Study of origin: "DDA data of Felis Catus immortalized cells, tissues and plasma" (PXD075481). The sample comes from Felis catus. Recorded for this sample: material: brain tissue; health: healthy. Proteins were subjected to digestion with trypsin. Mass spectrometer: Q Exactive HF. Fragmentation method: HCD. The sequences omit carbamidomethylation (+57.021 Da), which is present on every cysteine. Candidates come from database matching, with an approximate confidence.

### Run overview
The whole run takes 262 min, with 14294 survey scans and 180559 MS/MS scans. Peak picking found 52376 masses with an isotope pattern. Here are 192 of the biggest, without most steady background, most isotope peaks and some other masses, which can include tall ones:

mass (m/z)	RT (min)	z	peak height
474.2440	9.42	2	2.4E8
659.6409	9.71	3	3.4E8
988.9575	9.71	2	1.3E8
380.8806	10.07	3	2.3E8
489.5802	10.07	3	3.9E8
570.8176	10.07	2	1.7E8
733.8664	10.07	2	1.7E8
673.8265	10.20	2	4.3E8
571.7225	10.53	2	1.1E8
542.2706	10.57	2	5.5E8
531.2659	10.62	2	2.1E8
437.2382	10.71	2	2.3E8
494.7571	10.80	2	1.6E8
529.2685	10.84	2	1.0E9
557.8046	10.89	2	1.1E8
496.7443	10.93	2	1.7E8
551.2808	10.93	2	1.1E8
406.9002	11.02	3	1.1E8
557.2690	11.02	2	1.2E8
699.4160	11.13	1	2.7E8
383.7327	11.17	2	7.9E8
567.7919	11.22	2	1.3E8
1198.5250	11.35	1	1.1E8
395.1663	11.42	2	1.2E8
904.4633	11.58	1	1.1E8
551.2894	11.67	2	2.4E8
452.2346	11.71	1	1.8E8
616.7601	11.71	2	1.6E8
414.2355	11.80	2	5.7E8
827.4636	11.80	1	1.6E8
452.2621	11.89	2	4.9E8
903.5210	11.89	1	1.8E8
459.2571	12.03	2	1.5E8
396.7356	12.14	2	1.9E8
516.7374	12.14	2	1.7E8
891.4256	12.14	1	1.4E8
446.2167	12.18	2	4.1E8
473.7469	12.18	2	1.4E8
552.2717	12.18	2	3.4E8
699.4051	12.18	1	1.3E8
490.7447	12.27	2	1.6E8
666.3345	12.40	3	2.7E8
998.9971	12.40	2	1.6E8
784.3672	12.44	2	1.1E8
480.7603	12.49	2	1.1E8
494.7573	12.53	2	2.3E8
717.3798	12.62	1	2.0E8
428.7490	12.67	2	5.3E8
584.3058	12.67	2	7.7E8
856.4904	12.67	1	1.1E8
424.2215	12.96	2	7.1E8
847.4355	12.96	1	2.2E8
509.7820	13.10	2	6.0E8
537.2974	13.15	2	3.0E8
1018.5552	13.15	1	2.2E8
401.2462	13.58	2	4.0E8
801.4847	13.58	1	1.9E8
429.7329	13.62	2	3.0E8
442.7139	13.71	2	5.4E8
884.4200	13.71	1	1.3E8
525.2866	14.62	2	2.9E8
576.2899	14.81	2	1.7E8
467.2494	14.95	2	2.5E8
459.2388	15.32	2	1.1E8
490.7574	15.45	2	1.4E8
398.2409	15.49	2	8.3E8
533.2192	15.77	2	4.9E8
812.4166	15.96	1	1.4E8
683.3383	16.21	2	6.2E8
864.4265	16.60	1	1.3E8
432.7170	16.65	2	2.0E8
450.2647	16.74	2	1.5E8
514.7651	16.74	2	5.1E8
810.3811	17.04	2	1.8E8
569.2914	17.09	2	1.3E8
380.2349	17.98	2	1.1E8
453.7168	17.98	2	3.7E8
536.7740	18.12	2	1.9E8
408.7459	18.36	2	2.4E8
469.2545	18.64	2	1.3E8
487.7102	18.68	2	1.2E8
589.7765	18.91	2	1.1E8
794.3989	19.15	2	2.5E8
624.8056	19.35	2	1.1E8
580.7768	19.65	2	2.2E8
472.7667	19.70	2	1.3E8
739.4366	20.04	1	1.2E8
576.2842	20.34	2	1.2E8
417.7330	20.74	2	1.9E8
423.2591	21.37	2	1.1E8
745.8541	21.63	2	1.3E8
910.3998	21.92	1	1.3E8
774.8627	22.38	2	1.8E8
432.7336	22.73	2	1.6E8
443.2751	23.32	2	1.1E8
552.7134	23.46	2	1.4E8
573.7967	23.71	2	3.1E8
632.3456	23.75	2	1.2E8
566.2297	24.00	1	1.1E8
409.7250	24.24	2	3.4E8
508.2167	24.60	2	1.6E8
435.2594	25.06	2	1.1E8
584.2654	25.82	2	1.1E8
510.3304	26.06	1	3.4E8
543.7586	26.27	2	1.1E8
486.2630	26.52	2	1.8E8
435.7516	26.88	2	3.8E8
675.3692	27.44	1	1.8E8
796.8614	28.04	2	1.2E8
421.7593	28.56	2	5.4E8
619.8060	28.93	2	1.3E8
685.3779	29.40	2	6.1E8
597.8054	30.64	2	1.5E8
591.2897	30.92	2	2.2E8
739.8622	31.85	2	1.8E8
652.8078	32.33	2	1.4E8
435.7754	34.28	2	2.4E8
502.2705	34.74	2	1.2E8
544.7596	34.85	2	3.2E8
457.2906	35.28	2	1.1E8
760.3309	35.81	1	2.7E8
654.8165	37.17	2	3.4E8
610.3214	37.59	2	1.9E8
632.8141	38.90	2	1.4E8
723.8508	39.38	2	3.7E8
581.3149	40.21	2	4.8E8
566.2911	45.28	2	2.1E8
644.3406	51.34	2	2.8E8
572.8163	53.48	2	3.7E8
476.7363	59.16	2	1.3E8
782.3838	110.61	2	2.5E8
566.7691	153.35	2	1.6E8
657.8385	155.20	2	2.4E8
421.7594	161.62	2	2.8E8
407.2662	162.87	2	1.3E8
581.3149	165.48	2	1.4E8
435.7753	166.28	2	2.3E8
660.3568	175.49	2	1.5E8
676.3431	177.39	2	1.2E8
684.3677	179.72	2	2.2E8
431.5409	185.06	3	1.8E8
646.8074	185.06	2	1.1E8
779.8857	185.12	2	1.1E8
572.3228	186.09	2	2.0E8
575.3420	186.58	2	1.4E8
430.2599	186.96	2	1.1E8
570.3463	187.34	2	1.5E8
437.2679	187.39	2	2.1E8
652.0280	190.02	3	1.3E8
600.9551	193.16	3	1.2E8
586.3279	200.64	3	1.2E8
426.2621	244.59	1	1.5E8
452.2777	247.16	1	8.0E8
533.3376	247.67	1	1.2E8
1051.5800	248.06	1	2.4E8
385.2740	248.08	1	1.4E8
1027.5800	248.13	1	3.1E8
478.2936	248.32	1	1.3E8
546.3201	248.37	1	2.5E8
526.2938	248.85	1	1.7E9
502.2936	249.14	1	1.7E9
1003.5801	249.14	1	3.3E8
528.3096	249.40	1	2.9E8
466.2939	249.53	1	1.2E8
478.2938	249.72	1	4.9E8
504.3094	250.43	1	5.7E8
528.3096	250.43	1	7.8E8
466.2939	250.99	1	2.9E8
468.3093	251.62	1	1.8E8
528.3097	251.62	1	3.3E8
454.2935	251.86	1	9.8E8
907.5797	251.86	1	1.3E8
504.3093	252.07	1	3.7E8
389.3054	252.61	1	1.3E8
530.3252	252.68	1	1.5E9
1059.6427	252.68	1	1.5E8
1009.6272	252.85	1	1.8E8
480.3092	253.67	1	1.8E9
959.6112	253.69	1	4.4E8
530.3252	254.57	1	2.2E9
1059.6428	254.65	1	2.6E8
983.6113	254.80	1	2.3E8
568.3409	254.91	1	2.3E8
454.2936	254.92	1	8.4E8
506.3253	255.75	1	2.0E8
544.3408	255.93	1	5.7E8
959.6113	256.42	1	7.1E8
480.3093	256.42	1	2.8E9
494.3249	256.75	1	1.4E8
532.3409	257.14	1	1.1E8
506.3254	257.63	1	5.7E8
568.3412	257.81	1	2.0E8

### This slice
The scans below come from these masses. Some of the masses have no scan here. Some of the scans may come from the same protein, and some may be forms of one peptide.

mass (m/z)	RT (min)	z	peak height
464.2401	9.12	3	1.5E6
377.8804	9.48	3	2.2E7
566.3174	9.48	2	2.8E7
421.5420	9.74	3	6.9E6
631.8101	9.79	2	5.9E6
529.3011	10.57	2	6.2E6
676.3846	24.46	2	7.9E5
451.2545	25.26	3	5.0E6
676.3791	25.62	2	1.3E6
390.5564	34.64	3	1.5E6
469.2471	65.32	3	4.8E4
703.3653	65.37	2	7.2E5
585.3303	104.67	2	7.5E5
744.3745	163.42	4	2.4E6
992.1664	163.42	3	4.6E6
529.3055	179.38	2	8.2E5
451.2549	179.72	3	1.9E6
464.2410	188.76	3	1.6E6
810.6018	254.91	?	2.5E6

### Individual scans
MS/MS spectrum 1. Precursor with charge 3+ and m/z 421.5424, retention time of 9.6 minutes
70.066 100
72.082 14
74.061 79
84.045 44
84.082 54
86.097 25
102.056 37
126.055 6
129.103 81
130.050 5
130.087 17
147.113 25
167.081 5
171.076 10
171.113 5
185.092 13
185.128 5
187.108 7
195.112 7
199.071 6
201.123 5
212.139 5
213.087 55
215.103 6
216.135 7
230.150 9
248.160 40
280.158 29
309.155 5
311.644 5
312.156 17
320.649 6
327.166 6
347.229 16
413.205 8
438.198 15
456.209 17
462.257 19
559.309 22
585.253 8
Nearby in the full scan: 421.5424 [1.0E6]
Best match: ESKEETPDVTK (very strong, 99%)
Protein: Microtubule associated protein 1B (MAP1B, A0ABI7Y8G7)
Assigned peaks:
70.066 Imm-P
129.103 y(1)-H2O
74.061 y(1)²⁺
213.087 int. PD
84.082 Imm-K-NH3
84.045 Imm-E-H2O
248.160 y(2)
102.056 a(1)
280.158 y(5)²⁺
147.113 y(1)
559.309 y(5)
462.257 y(4)
312.156 int. PDV
456.209 b(4)-H2O
130.087 y(1)-NH3
347.229 y(3)
72.082 Imm-V
185.092 int. PD-CO
230.150 y(2)-H2O
585.253 b(5)-H2O
413.205 int. TPDV
216.135 int. SK
187.108 int. DV-CO
215.103 int. DV
327.166 b(3)-H2O
199.071 b(2)-H2O
201.123 int. VT

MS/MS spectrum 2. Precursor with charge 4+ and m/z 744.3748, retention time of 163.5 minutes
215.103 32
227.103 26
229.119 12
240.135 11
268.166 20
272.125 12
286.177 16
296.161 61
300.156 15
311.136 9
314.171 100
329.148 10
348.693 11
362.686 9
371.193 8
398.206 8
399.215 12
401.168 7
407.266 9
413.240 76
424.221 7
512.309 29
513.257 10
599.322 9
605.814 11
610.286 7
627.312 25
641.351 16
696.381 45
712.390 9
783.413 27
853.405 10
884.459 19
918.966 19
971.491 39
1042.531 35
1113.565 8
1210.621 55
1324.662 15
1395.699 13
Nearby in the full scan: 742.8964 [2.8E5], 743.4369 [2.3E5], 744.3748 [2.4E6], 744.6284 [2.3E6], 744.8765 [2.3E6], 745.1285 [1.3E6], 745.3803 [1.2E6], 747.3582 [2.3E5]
Best match: (+42.01)-ATVVVEAAEPEPSGSIANPAASTSPSLSHR (very strong, 99%)
Protein: Microtubule associated protein 1B (MAP1B, A0ABI7Y8G7)
Assigned peaks:
314.171 b(3)
413.240 b(4)
296.161 b(3)-H2O
1210.621 y(12)
696.381 y(6)
971.491 y(9)
1042.531 y(10)
215.103 b(2)
512.309 b(5)
227.103 int. EP
884.459 y(8)
918.966 y(19)²⁺
641.351 b(6)
286.177 a(3)
1324.662 y(13)
300.156 int. VEA
1395.699 y(14)
229.119 int. VE
272.125 int. EAA
399.215 y(3)
605.814 y(12)²⁺
240.135 int. PAA
348.693 y(6)²⁺
329.148 int. PSGS
513.257 y(10)-NH3²⁺
599.322 y(5)
712.390 b(7)
1113.565 y(11)
371.193 int. VEAA
401.168 int. EAAE

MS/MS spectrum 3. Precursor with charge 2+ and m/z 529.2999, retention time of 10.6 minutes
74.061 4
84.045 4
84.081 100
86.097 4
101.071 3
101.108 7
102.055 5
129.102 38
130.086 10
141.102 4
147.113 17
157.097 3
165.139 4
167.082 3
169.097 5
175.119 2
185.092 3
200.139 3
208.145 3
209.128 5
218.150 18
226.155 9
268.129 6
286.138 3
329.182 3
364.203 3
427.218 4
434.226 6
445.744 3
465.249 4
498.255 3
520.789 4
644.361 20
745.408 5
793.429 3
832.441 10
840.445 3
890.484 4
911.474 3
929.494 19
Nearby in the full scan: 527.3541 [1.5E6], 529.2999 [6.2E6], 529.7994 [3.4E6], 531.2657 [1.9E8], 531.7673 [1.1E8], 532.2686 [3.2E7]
Best match: KPSTPLSEAK (very strong, 99%)
Protein: Microtubule associated protein 1B (MAP1B, A0ABI7Y8G7)
Assigned peaks:
84.081 Imm-K-NH3
129.102 y(1)-H2O
644.361 y(6)
929.494 y(9)
218.150 y(2)
147.113 y(1)
832.441 y(8)
130.086 y(1)-NH3
226.155 b(2)
101.108 a(1)
434.226 y(4)
268.129 int. PST-H2O
209.128 b(2)-NH3
745.408 y(7)
102.055 Imm-E
74.061 Imm-T
465.249 y(9)²⁺
86.097 Imm-L/I
427.218 int. PLSE
520.789 precursor-NH3²⁺
84.045 Imm-E-H2O
840.445 b(8)
498.255 int. PLSEA
167.082 int. PS-H2O
157.097 int. PS-CO
200.139 y(2)-H2O
185.092 int. PS
286.138 int. PST
329.182 y(3)-H2O
364.203 y(7)-H2O²⁺
208.145 b(2)-H2O

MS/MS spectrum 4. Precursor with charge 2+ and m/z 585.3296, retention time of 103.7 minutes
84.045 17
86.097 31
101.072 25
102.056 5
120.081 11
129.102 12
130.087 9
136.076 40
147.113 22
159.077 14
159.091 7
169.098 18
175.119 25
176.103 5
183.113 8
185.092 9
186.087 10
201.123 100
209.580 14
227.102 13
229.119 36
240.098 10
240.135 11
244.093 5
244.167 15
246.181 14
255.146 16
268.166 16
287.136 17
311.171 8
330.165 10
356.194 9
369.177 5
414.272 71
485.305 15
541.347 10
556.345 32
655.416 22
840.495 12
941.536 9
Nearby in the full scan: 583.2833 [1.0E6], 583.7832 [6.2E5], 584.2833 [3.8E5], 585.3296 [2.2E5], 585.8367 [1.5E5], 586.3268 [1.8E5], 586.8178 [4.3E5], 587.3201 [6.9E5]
Best match: DLTGQVAAPAVK (very strong, 99%)
Protein: Microtubule associated protein 1B (MAP1B, A0ABI7Y8G7)
Assigned peaks:
201.123 a(2)
414.272 y(4)
229.119 b(2)
556.345 y(6)
86.097 Imm-L/I
101.072 Imm-Q
655.416 y(7)
147.113 y(1)
169.098 int. AP
84.045 Imm-Q-NH3
287.136 int. TGQ
268.166 int. PAV
485.305 y(5)
246.181 y(2)
159.077 int. TG
840.495 y(9)
129.102 y(1)-H2O
240.135 int. AAP
330.165 b(3)
186.087 int. GQ
356.194 int. GQVA
941.536 y(10)
130.087 y(1)-NH3
311.171 int. AAPA
369.177 b(4)-H2O

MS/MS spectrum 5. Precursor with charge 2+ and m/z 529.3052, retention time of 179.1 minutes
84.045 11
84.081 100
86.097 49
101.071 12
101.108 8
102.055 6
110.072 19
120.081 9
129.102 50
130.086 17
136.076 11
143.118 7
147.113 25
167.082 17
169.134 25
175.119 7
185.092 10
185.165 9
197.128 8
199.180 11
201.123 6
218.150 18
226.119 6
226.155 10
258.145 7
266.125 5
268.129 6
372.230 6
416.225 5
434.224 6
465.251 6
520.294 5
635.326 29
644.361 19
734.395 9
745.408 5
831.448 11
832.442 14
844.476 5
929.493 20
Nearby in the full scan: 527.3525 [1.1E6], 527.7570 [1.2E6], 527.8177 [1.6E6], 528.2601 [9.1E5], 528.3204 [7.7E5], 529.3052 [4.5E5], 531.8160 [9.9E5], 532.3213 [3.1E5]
The same precursor as scan 3, but 169 min later. The peaks in common include scan 3's y(1), y(2), y(4), y(6), y(7), y(8), y(9) and y(9)²⁺.
Best match: KPSTPLSEAK (very strong, 99%)
Protein: Microtubule associated protein 1B (MAP1B, A0ABI7Y8G7)
Assigned peaks:
84.081 Imm-K-NH3
129.102 y(1)-H2O
86.097 Imm-L/I
147.113 y(1)
929.493 y(9)
644.361 y(6)
218.150 y(2)
130.086 y(1)-NH3
832.442 y(8)
84.045 Imm-E-H2O
226.155 b(2)
101.108 a(1)
465.251 y(9)²⁺
102.055 Imm-E
201.123 y(2)-NH3
434.224 y(4)
520.294 precursor-H2O²⁺
745.408 y(7)

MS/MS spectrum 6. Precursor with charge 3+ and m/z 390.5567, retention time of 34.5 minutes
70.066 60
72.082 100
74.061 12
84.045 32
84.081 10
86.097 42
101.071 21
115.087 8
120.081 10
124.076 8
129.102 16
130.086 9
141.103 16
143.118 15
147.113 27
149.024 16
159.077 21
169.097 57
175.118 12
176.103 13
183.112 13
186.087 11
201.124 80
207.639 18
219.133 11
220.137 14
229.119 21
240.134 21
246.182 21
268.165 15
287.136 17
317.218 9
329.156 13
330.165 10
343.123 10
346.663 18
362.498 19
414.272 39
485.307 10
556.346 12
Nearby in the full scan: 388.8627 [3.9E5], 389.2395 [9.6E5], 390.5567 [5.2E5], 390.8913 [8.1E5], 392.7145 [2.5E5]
Same neutral mass as scan 4, at another charge, but 69 min earlier. The peaks in common include scan 4's b(2), b(3), y(1), y(2), y(4), y(5) and y(6).
Best match: DLTGQVAAPAVK (very strong, 99%)
Protein: Microtubule associated protein 1B (MAP1B, A0ABI7Y8G7)
Assigned peaks:
72.082 Imm-V
201.124 a(2)
70.066 Imm-P
169.097 int. AP
86.097 Imm-L/I
414.272 y(4)
84.045 Imm-Q-NH3
147.113 y(1)
240.134 int. AAP
246.182 y(2)
101.071 Imm-Q
159.077 int. TG
229.119 b(2)
207.639 y(4)²⁺
287.136 int. TGQ
129.102 y(1)-H2O
141.103 int. AP-CO
268.165 int. PAV
74.061 y(1)²⁺
556.346 y(6)
186.087 int. GQ
485.307 y(5)
84.081 Imm-K-NH3
330.165 b(3)
130.086 y(1)-NH3
317.218 y(3)

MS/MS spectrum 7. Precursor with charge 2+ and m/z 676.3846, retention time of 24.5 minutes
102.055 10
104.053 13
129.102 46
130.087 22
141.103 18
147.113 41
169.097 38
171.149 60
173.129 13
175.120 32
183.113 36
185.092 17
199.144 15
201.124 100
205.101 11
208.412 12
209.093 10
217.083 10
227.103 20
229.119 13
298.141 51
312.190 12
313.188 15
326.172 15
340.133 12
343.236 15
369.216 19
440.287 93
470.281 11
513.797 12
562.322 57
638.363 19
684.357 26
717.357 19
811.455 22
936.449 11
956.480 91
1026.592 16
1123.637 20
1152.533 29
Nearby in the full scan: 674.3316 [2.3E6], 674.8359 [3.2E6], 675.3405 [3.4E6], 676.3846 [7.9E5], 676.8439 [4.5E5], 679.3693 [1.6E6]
Best match: EVPSKEELPPVK (very strong, 99%)
Protein: Microtubule associated protein 1B (MAP1B, A0ABI7Y8G7)
Assigned peaks:
201.124 a(2)
440.287 y(4)
562.322 y(10)²⁺
129.102 y(1)-H2O
147.113 y(1)
684.357 int. PSKEEL
130.087 y(1)-NH3
811.455 y(7)
1123.637 y(10)
185.092 int. PS
1026.592 y(9)
343.236 y(3)
313.188 int. PSK
326.172 b(3)
229.119 b(2)
513.797 y(9)²⁺
470.281 y(8)²⁺
102.055 a(1)

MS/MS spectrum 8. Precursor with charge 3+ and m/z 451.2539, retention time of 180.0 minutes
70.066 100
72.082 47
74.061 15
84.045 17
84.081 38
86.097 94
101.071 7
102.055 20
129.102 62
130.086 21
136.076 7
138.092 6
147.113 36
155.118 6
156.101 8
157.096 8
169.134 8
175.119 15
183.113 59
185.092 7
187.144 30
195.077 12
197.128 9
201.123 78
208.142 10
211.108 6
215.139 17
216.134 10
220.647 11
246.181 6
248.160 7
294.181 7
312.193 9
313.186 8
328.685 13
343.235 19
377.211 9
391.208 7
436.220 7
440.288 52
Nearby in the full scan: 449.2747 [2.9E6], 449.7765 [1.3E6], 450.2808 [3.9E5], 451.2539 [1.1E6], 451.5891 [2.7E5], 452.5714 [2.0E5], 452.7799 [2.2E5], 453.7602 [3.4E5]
Same neutral mass as scan 7, in a different charge state, but 156 min later. Recurring here: scan 7's y(1), y(3) and y(4).
Best match: EVPSKEELPPVK (strong, 90%)
Protein: Microtubule associated protein 1B (MAP1B, A0ABI7Y8G7)
Assigned peaks:
70.066 Imm-P
86.097 Imm-L/I
201.123 a(2)
129.102 y(1)-H2O
440.288 y(4)
72.082 Imm-V
84.081 Imm-K-NH3
147.113 y(1)
130.086 y(1)-NH3
102.055 a(1)
343.235 y(3)
84.045 Imm-E-H2O
74.061 y(1)²⁺
220.647 y(4)²⁺
216.134 int. SK
197.128 int. VP
157.096 int. PS-CO
169.134 int. VP-CO
313.186 int. PSK
294.181 int. PPV
185.092 int. PS
211.108 b(2)-H2O
246.181 y(2)

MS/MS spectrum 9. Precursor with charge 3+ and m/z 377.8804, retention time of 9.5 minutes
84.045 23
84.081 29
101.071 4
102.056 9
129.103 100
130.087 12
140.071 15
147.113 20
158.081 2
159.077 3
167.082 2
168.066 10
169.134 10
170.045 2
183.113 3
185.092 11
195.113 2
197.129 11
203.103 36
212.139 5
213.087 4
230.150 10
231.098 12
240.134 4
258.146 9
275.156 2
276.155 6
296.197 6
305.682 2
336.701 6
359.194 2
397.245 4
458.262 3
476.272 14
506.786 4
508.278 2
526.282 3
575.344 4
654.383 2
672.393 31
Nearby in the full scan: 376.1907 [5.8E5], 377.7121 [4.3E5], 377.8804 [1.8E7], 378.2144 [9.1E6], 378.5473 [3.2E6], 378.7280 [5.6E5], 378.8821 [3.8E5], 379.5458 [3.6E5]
Best match: TETKPVVTEK (very strong, 99%)
Protein: Microtubule associated protein 1B (MAP1B, A0ABI7Y8G7)
Assigned peaks:
129.103 y(1)-H2O
203.103 a(2)
672.393 y(6)
84.081 Imm-K-NH3
84.045 Imm-E-H2O
147.113 y(1)
476.272 y(4)
130.087 y(1)-NH3
231.098 b(2)
258.146 y(2)-H2O
102.056 Imm-E
296.197 int. PVV
276.155 y(2)
336.701 y(6)²⁺
575.344 y(5)
397.245 int. PVVT
506.786 y(9)-H2O²⁺
213.087 b(2)-H2O
458.262 y(4)-H2O
654.383 y(6)-H2O
359.194 y(3)-H2O

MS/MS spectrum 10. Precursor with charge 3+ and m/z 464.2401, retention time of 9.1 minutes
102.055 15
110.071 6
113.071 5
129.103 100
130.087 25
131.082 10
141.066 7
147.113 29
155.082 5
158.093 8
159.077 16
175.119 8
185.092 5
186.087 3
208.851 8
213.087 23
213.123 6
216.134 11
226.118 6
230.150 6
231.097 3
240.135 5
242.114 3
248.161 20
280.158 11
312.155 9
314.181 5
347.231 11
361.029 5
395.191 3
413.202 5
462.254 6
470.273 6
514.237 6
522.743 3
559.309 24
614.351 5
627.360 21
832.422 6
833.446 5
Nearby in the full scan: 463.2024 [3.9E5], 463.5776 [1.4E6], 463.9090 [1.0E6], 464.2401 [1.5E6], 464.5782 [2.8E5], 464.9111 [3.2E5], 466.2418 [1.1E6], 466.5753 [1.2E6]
Compared with scan 1, this peptide measures about 128.09 Da heavier. Recurring here: scan 1's y(1), y(2), y(3), y(4), y(5) and y(5)²⁺.
Best match: KESKEETPDVTK (strong, 90%)
Protein: Microtubule associated protein 1B (MAP1B, A0ABI7Y8G7)
Assigned peaks:
129.103 y(1)-H2O
147.113 y(1)
130.087 y(1)-NH3
559.309 y(5)
248.161 y(2)
102.055 Imm-E
280.158 y(5)²⁺
347.231 y(3)
312.155 int. PDV
230.150 a(2)
514.237 b(9)-NH3²⁺
462.254 y(4)
240.135 b(2)-H2O
413.202 int. TPDV
522.743 b(9)²⁺

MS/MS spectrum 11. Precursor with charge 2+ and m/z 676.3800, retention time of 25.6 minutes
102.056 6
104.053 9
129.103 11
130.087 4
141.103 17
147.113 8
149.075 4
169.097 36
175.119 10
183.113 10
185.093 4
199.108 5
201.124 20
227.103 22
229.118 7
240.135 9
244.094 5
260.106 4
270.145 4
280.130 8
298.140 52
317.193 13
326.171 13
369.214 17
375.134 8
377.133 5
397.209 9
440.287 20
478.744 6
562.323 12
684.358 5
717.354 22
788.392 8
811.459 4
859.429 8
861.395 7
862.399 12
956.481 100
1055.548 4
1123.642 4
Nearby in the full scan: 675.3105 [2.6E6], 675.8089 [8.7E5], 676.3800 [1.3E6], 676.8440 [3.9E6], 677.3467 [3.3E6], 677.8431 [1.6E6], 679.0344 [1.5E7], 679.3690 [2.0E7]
The same precursor as scan 7. Recurring here: that scan's b(2), b(3), y(1), y(4), y(7), y(10) and y(10)²⁺.
Best match: EVPSKEELPPVK (strong, 90%)
Protein: Microtubule associated protein 1B (MAP1B, A0ABI7Y8G7)
Assigned peaks:
201.124 a(2)
440.287 y(4)
326.171 b(3)
562.323 y(10)²⁺
129.103 y(1)-H2O
147.113 y(1)
229.118 b(2)
102.056 a(1)
130.087 y(1)-NH3
1123.642 y(10)
811.459 y(7)

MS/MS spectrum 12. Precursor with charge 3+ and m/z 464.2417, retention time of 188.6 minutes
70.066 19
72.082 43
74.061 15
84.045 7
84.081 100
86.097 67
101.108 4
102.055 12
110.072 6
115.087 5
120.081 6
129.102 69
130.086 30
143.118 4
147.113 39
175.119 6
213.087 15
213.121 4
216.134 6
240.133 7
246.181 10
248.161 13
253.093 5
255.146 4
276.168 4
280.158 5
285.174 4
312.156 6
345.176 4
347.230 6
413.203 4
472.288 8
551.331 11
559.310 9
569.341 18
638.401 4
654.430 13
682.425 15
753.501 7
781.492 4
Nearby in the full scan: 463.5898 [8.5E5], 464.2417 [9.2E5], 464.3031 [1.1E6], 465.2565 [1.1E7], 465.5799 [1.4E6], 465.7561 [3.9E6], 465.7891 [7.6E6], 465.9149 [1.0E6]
The same precursor as scan 10, but 180 min later. Recurring here: that scan's y(1), y(2), y(3), y(5) and y(5)²⁺.
Best match: KESKEETPDVTK (strong, 90%)
Protein: Microtubule associated protein 1B (MAP1B, A0ABI7Y8G7)
Assigned peaks:
84.081 Imm-K-NH3
129.102 y(1)-H2O
72.082 Imm-V
147.113 y(1)
130.086 y(1)-NH3
70.066 Imm-P
74.061 y(1)²⁺
248.161 y(2)
102.055 Imm-E
559.310 y(5)
84.045 Imm-E-H2O
240.133 b(2)-H2O
312.156 int. PDV
347.230 y(3)
280.158 y(5)²⁺
101.108 a(1)
345.176 b(3)
413.203 int. TPDV

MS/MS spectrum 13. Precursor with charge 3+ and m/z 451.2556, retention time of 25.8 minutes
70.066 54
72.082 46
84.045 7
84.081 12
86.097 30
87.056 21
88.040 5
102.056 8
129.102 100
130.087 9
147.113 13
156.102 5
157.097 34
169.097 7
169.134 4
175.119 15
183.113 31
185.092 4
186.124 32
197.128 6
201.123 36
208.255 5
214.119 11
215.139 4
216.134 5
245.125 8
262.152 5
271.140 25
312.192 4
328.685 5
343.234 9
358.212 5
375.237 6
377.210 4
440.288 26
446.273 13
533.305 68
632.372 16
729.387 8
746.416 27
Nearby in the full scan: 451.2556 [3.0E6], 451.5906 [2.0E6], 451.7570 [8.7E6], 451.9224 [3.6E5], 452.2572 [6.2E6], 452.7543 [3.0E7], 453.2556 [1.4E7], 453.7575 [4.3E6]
Same precursor as scan 8, but 154 min earlier. Recurring here: that scan's y(1), y(3) and y(4).
Best match: EVPSKEELPPVK (strong, 90%)
Protein: Microtubule associated protein 1B (MAP1B, A0ABI7Y8G7)
Assigned peaks:
129.102 y(1)-H2O
70.066 Imm-P
72.082 Imm-V
201.123 a(2)
86.097 Imm-L/I
440.288 y(4)
147.113 y(1)
84.081 Imm-K-NH3
130.087 y(1)-NH3
343.234 y(3)
102.056 a(1)
84.045 Imm-E-H2O
262.152 b(5)-H2O²⁺

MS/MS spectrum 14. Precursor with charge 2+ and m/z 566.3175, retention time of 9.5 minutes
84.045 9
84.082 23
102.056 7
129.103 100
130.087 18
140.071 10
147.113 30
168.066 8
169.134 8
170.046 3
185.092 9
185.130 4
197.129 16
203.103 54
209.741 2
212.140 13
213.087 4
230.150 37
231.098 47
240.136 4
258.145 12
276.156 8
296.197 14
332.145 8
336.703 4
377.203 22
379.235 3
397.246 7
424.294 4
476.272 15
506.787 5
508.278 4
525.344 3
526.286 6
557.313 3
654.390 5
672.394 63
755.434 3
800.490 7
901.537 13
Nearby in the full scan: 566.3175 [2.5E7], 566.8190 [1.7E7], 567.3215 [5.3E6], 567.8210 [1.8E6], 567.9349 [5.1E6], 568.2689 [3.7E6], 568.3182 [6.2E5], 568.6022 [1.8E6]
Same neutral mass as scan 9, in a different charge state and at about the same time. Recurring here: that scan's b(2), y(1), y(2), y(4), y(6) and y(6)²⁺.
Best match: TETKPVVTEK (very strong, 99%)
Protein: Microtubule associated protein 1B (MAP1B, A0ABI7Y8G7)
Assigned peaks:
129.103 y(1)-H2O
672.394 y(6)
203.103 a(2)
231.098 b(2)
230.150 int. TK
147.113 y(1)
84.082 Imm-K-NH3
377.203 y(3)
130.087 y(1)-NH3
197.129 int. PV
476.272 y(4)
296.197 int. PVV
901.537 y(8)
212.140 int. TK-H2O
258.145 y(2)-H2O
84.045 Imm-E-H2O
276.156 y(2)
169.134 int. PV-CO
332.145 b(3)
102.056 Imm-E
800.490 y(7)
397.246 int. PVVT
526.286 int. PVVTE
506.787 y(9)-H2O²⁺
654.390 y(6)-H2O
424.294 int. KPVV
213.087 b(2)-H2O
336.703 y(6)²⁺
755.434 b(7)
557.313 precursor-H2O²⁺

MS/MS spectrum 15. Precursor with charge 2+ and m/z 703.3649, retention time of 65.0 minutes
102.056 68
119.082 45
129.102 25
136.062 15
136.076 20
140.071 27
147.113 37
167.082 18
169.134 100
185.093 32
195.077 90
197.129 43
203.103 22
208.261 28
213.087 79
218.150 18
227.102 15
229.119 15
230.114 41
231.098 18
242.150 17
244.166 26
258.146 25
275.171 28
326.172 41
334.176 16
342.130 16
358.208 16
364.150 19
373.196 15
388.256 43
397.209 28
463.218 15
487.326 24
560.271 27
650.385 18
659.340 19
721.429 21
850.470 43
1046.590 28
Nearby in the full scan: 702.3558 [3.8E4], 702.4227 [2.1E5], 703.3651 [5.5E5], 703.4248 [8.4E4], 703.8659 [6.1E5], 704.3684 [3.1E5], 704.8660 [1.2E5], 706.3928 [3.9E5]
Best match: ETEPVEAYVLQK (very strong, 99%)
Protein: Microtubule associated protein 1B (MAP1B, A0ABI7Y8G7)
Assigned peaks:
213.087 b(2)-H2O
102.056 a(1)
850.470 y(7)
388.256 y(3)
326.172 int. EPV
147.113 y(1)
1046.590 y(9)
275.171 y(2)
397.209 int. PVEA
560.271 int. PVEAY
129.102 y(1)-H2O
258.146 y(2)-NH3
487.326 y(4)
203.103 a(2)
721.429 y(6)
136.076 Imm-Y
659.340 int. PVEAYV
364.150 int. EAY
650.385 y(5)
231.098 b(2)
342.130 b(3)-H2O
334.176 int. AYV
463.218 int. VEAY

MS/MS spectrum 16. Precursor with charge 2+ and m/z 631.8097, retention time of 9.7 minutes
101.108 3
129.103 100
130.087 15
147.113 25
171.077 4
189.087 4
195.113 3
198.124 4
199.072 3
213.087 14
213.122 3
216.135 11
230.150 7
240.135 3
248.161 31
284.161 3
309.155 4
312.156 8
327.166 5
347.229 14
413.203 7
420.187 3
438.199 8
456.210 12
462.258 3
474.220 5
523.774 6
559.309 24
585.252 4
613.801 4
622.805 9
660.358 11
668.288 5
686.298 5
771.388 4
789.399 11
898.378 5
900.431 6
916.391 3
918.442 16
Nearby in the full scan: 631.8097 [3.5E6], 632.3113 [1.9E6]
Same neutral mass as scan 1, at another charge and at about the same time. Shared peaks include that scan's y(1), y(2), y(3), y(4) and y(5).
Best match: ESKEETPDVTK (very strong, 99%)
Protein: Microtubule associated protein 1B (MAP1B, A0ABI7Y8G7)
Assigned peaks:
129.103 y(1)-H2O
248.161 y(2)
147.113 y(1)
559.309 y(5)
918.442 y(8)
130.087 y(1)-NH3
347.229 y(3)
213.087 int. PD
456.210 b(4)-H2O
216.135 int. SK
789.399 y(7)
660.358 y(6)
622.805 precursor-H2O²⁺
312.156 int. PDV
230.150 y(2)-H2O
413.203 int. TPDV
523.774 y(9)²⁺
900.431 y(8)-H2O
898.378 b(8)-H2O
686.298 b(6)-H2O
327.166 b(3)-H2O
474.220 b(4)
189.087 a(2)
771.388 y(7)-H2O
585.252 b(5)-H2O
198.124 int. SK-H2O
916.391 b(8)
199.072 b(2)-H2O
101.108 Imm-K
462.258 y(4)

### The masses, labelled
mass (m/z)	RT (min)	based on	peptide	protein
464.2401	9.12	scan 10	KESKEETPDVTK	MAP1B
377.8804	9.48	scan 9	TETKPVVTEK	MAP1B
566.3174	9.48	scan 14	TETKPVVTEK	MAP1B
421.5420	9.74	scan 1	ESKEETPDVTK	MAP1B
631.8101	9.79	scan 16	ESKEETPDVTK	MAP1B
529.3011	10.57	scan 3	KPSTPLSEAK	MAP1B
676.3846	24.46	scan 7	EVPSKEELPPVK	MAP1B
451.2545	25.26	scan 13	EVPSKEELPPVK	MAP1B
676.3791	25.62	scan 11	EVPSKEELPPVK	MAP1B
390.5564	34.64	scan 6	DLTGQVAAPAVK	MAP1B
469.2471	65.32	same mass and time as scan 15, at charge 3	ETEPVEAYVLQK	MAP1B
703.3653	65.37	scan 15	ETEPVEAYVLQK	MAP1B
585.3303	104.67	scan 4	DLTGQVAAPAVK	MAP1B
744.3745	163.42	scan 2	(+42.01)-ATVVVEAAEPEPSGSIANPAASTSPSLSHR	MAP1B
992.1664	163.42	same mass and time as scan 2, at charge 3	(+42.01)-ATVVVEAAEPEPSGSIANPAASTSPSLSHR	MAP1B
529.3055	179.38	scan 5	KPSTPLSEAK	MAP1B
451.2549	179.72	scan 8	EVPSKEELPPVK	MAP1B
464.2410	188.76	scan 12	KESKEETPDVTK	MAP1B
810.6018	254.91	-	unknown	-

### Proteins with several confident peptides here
- Scans 1, 2, 3, 4, 5, 6, 7, 8, 9, 10, 11, 12, 13, 14, 15 and 16: 8 peptides of Microtubule associated protein 1B (MAP1B, A0ABI7Y8G7). These scans cover residues 2-31, 520-531, 559-570, 596-617, 741-750 and 869-880 of its 2471 residues.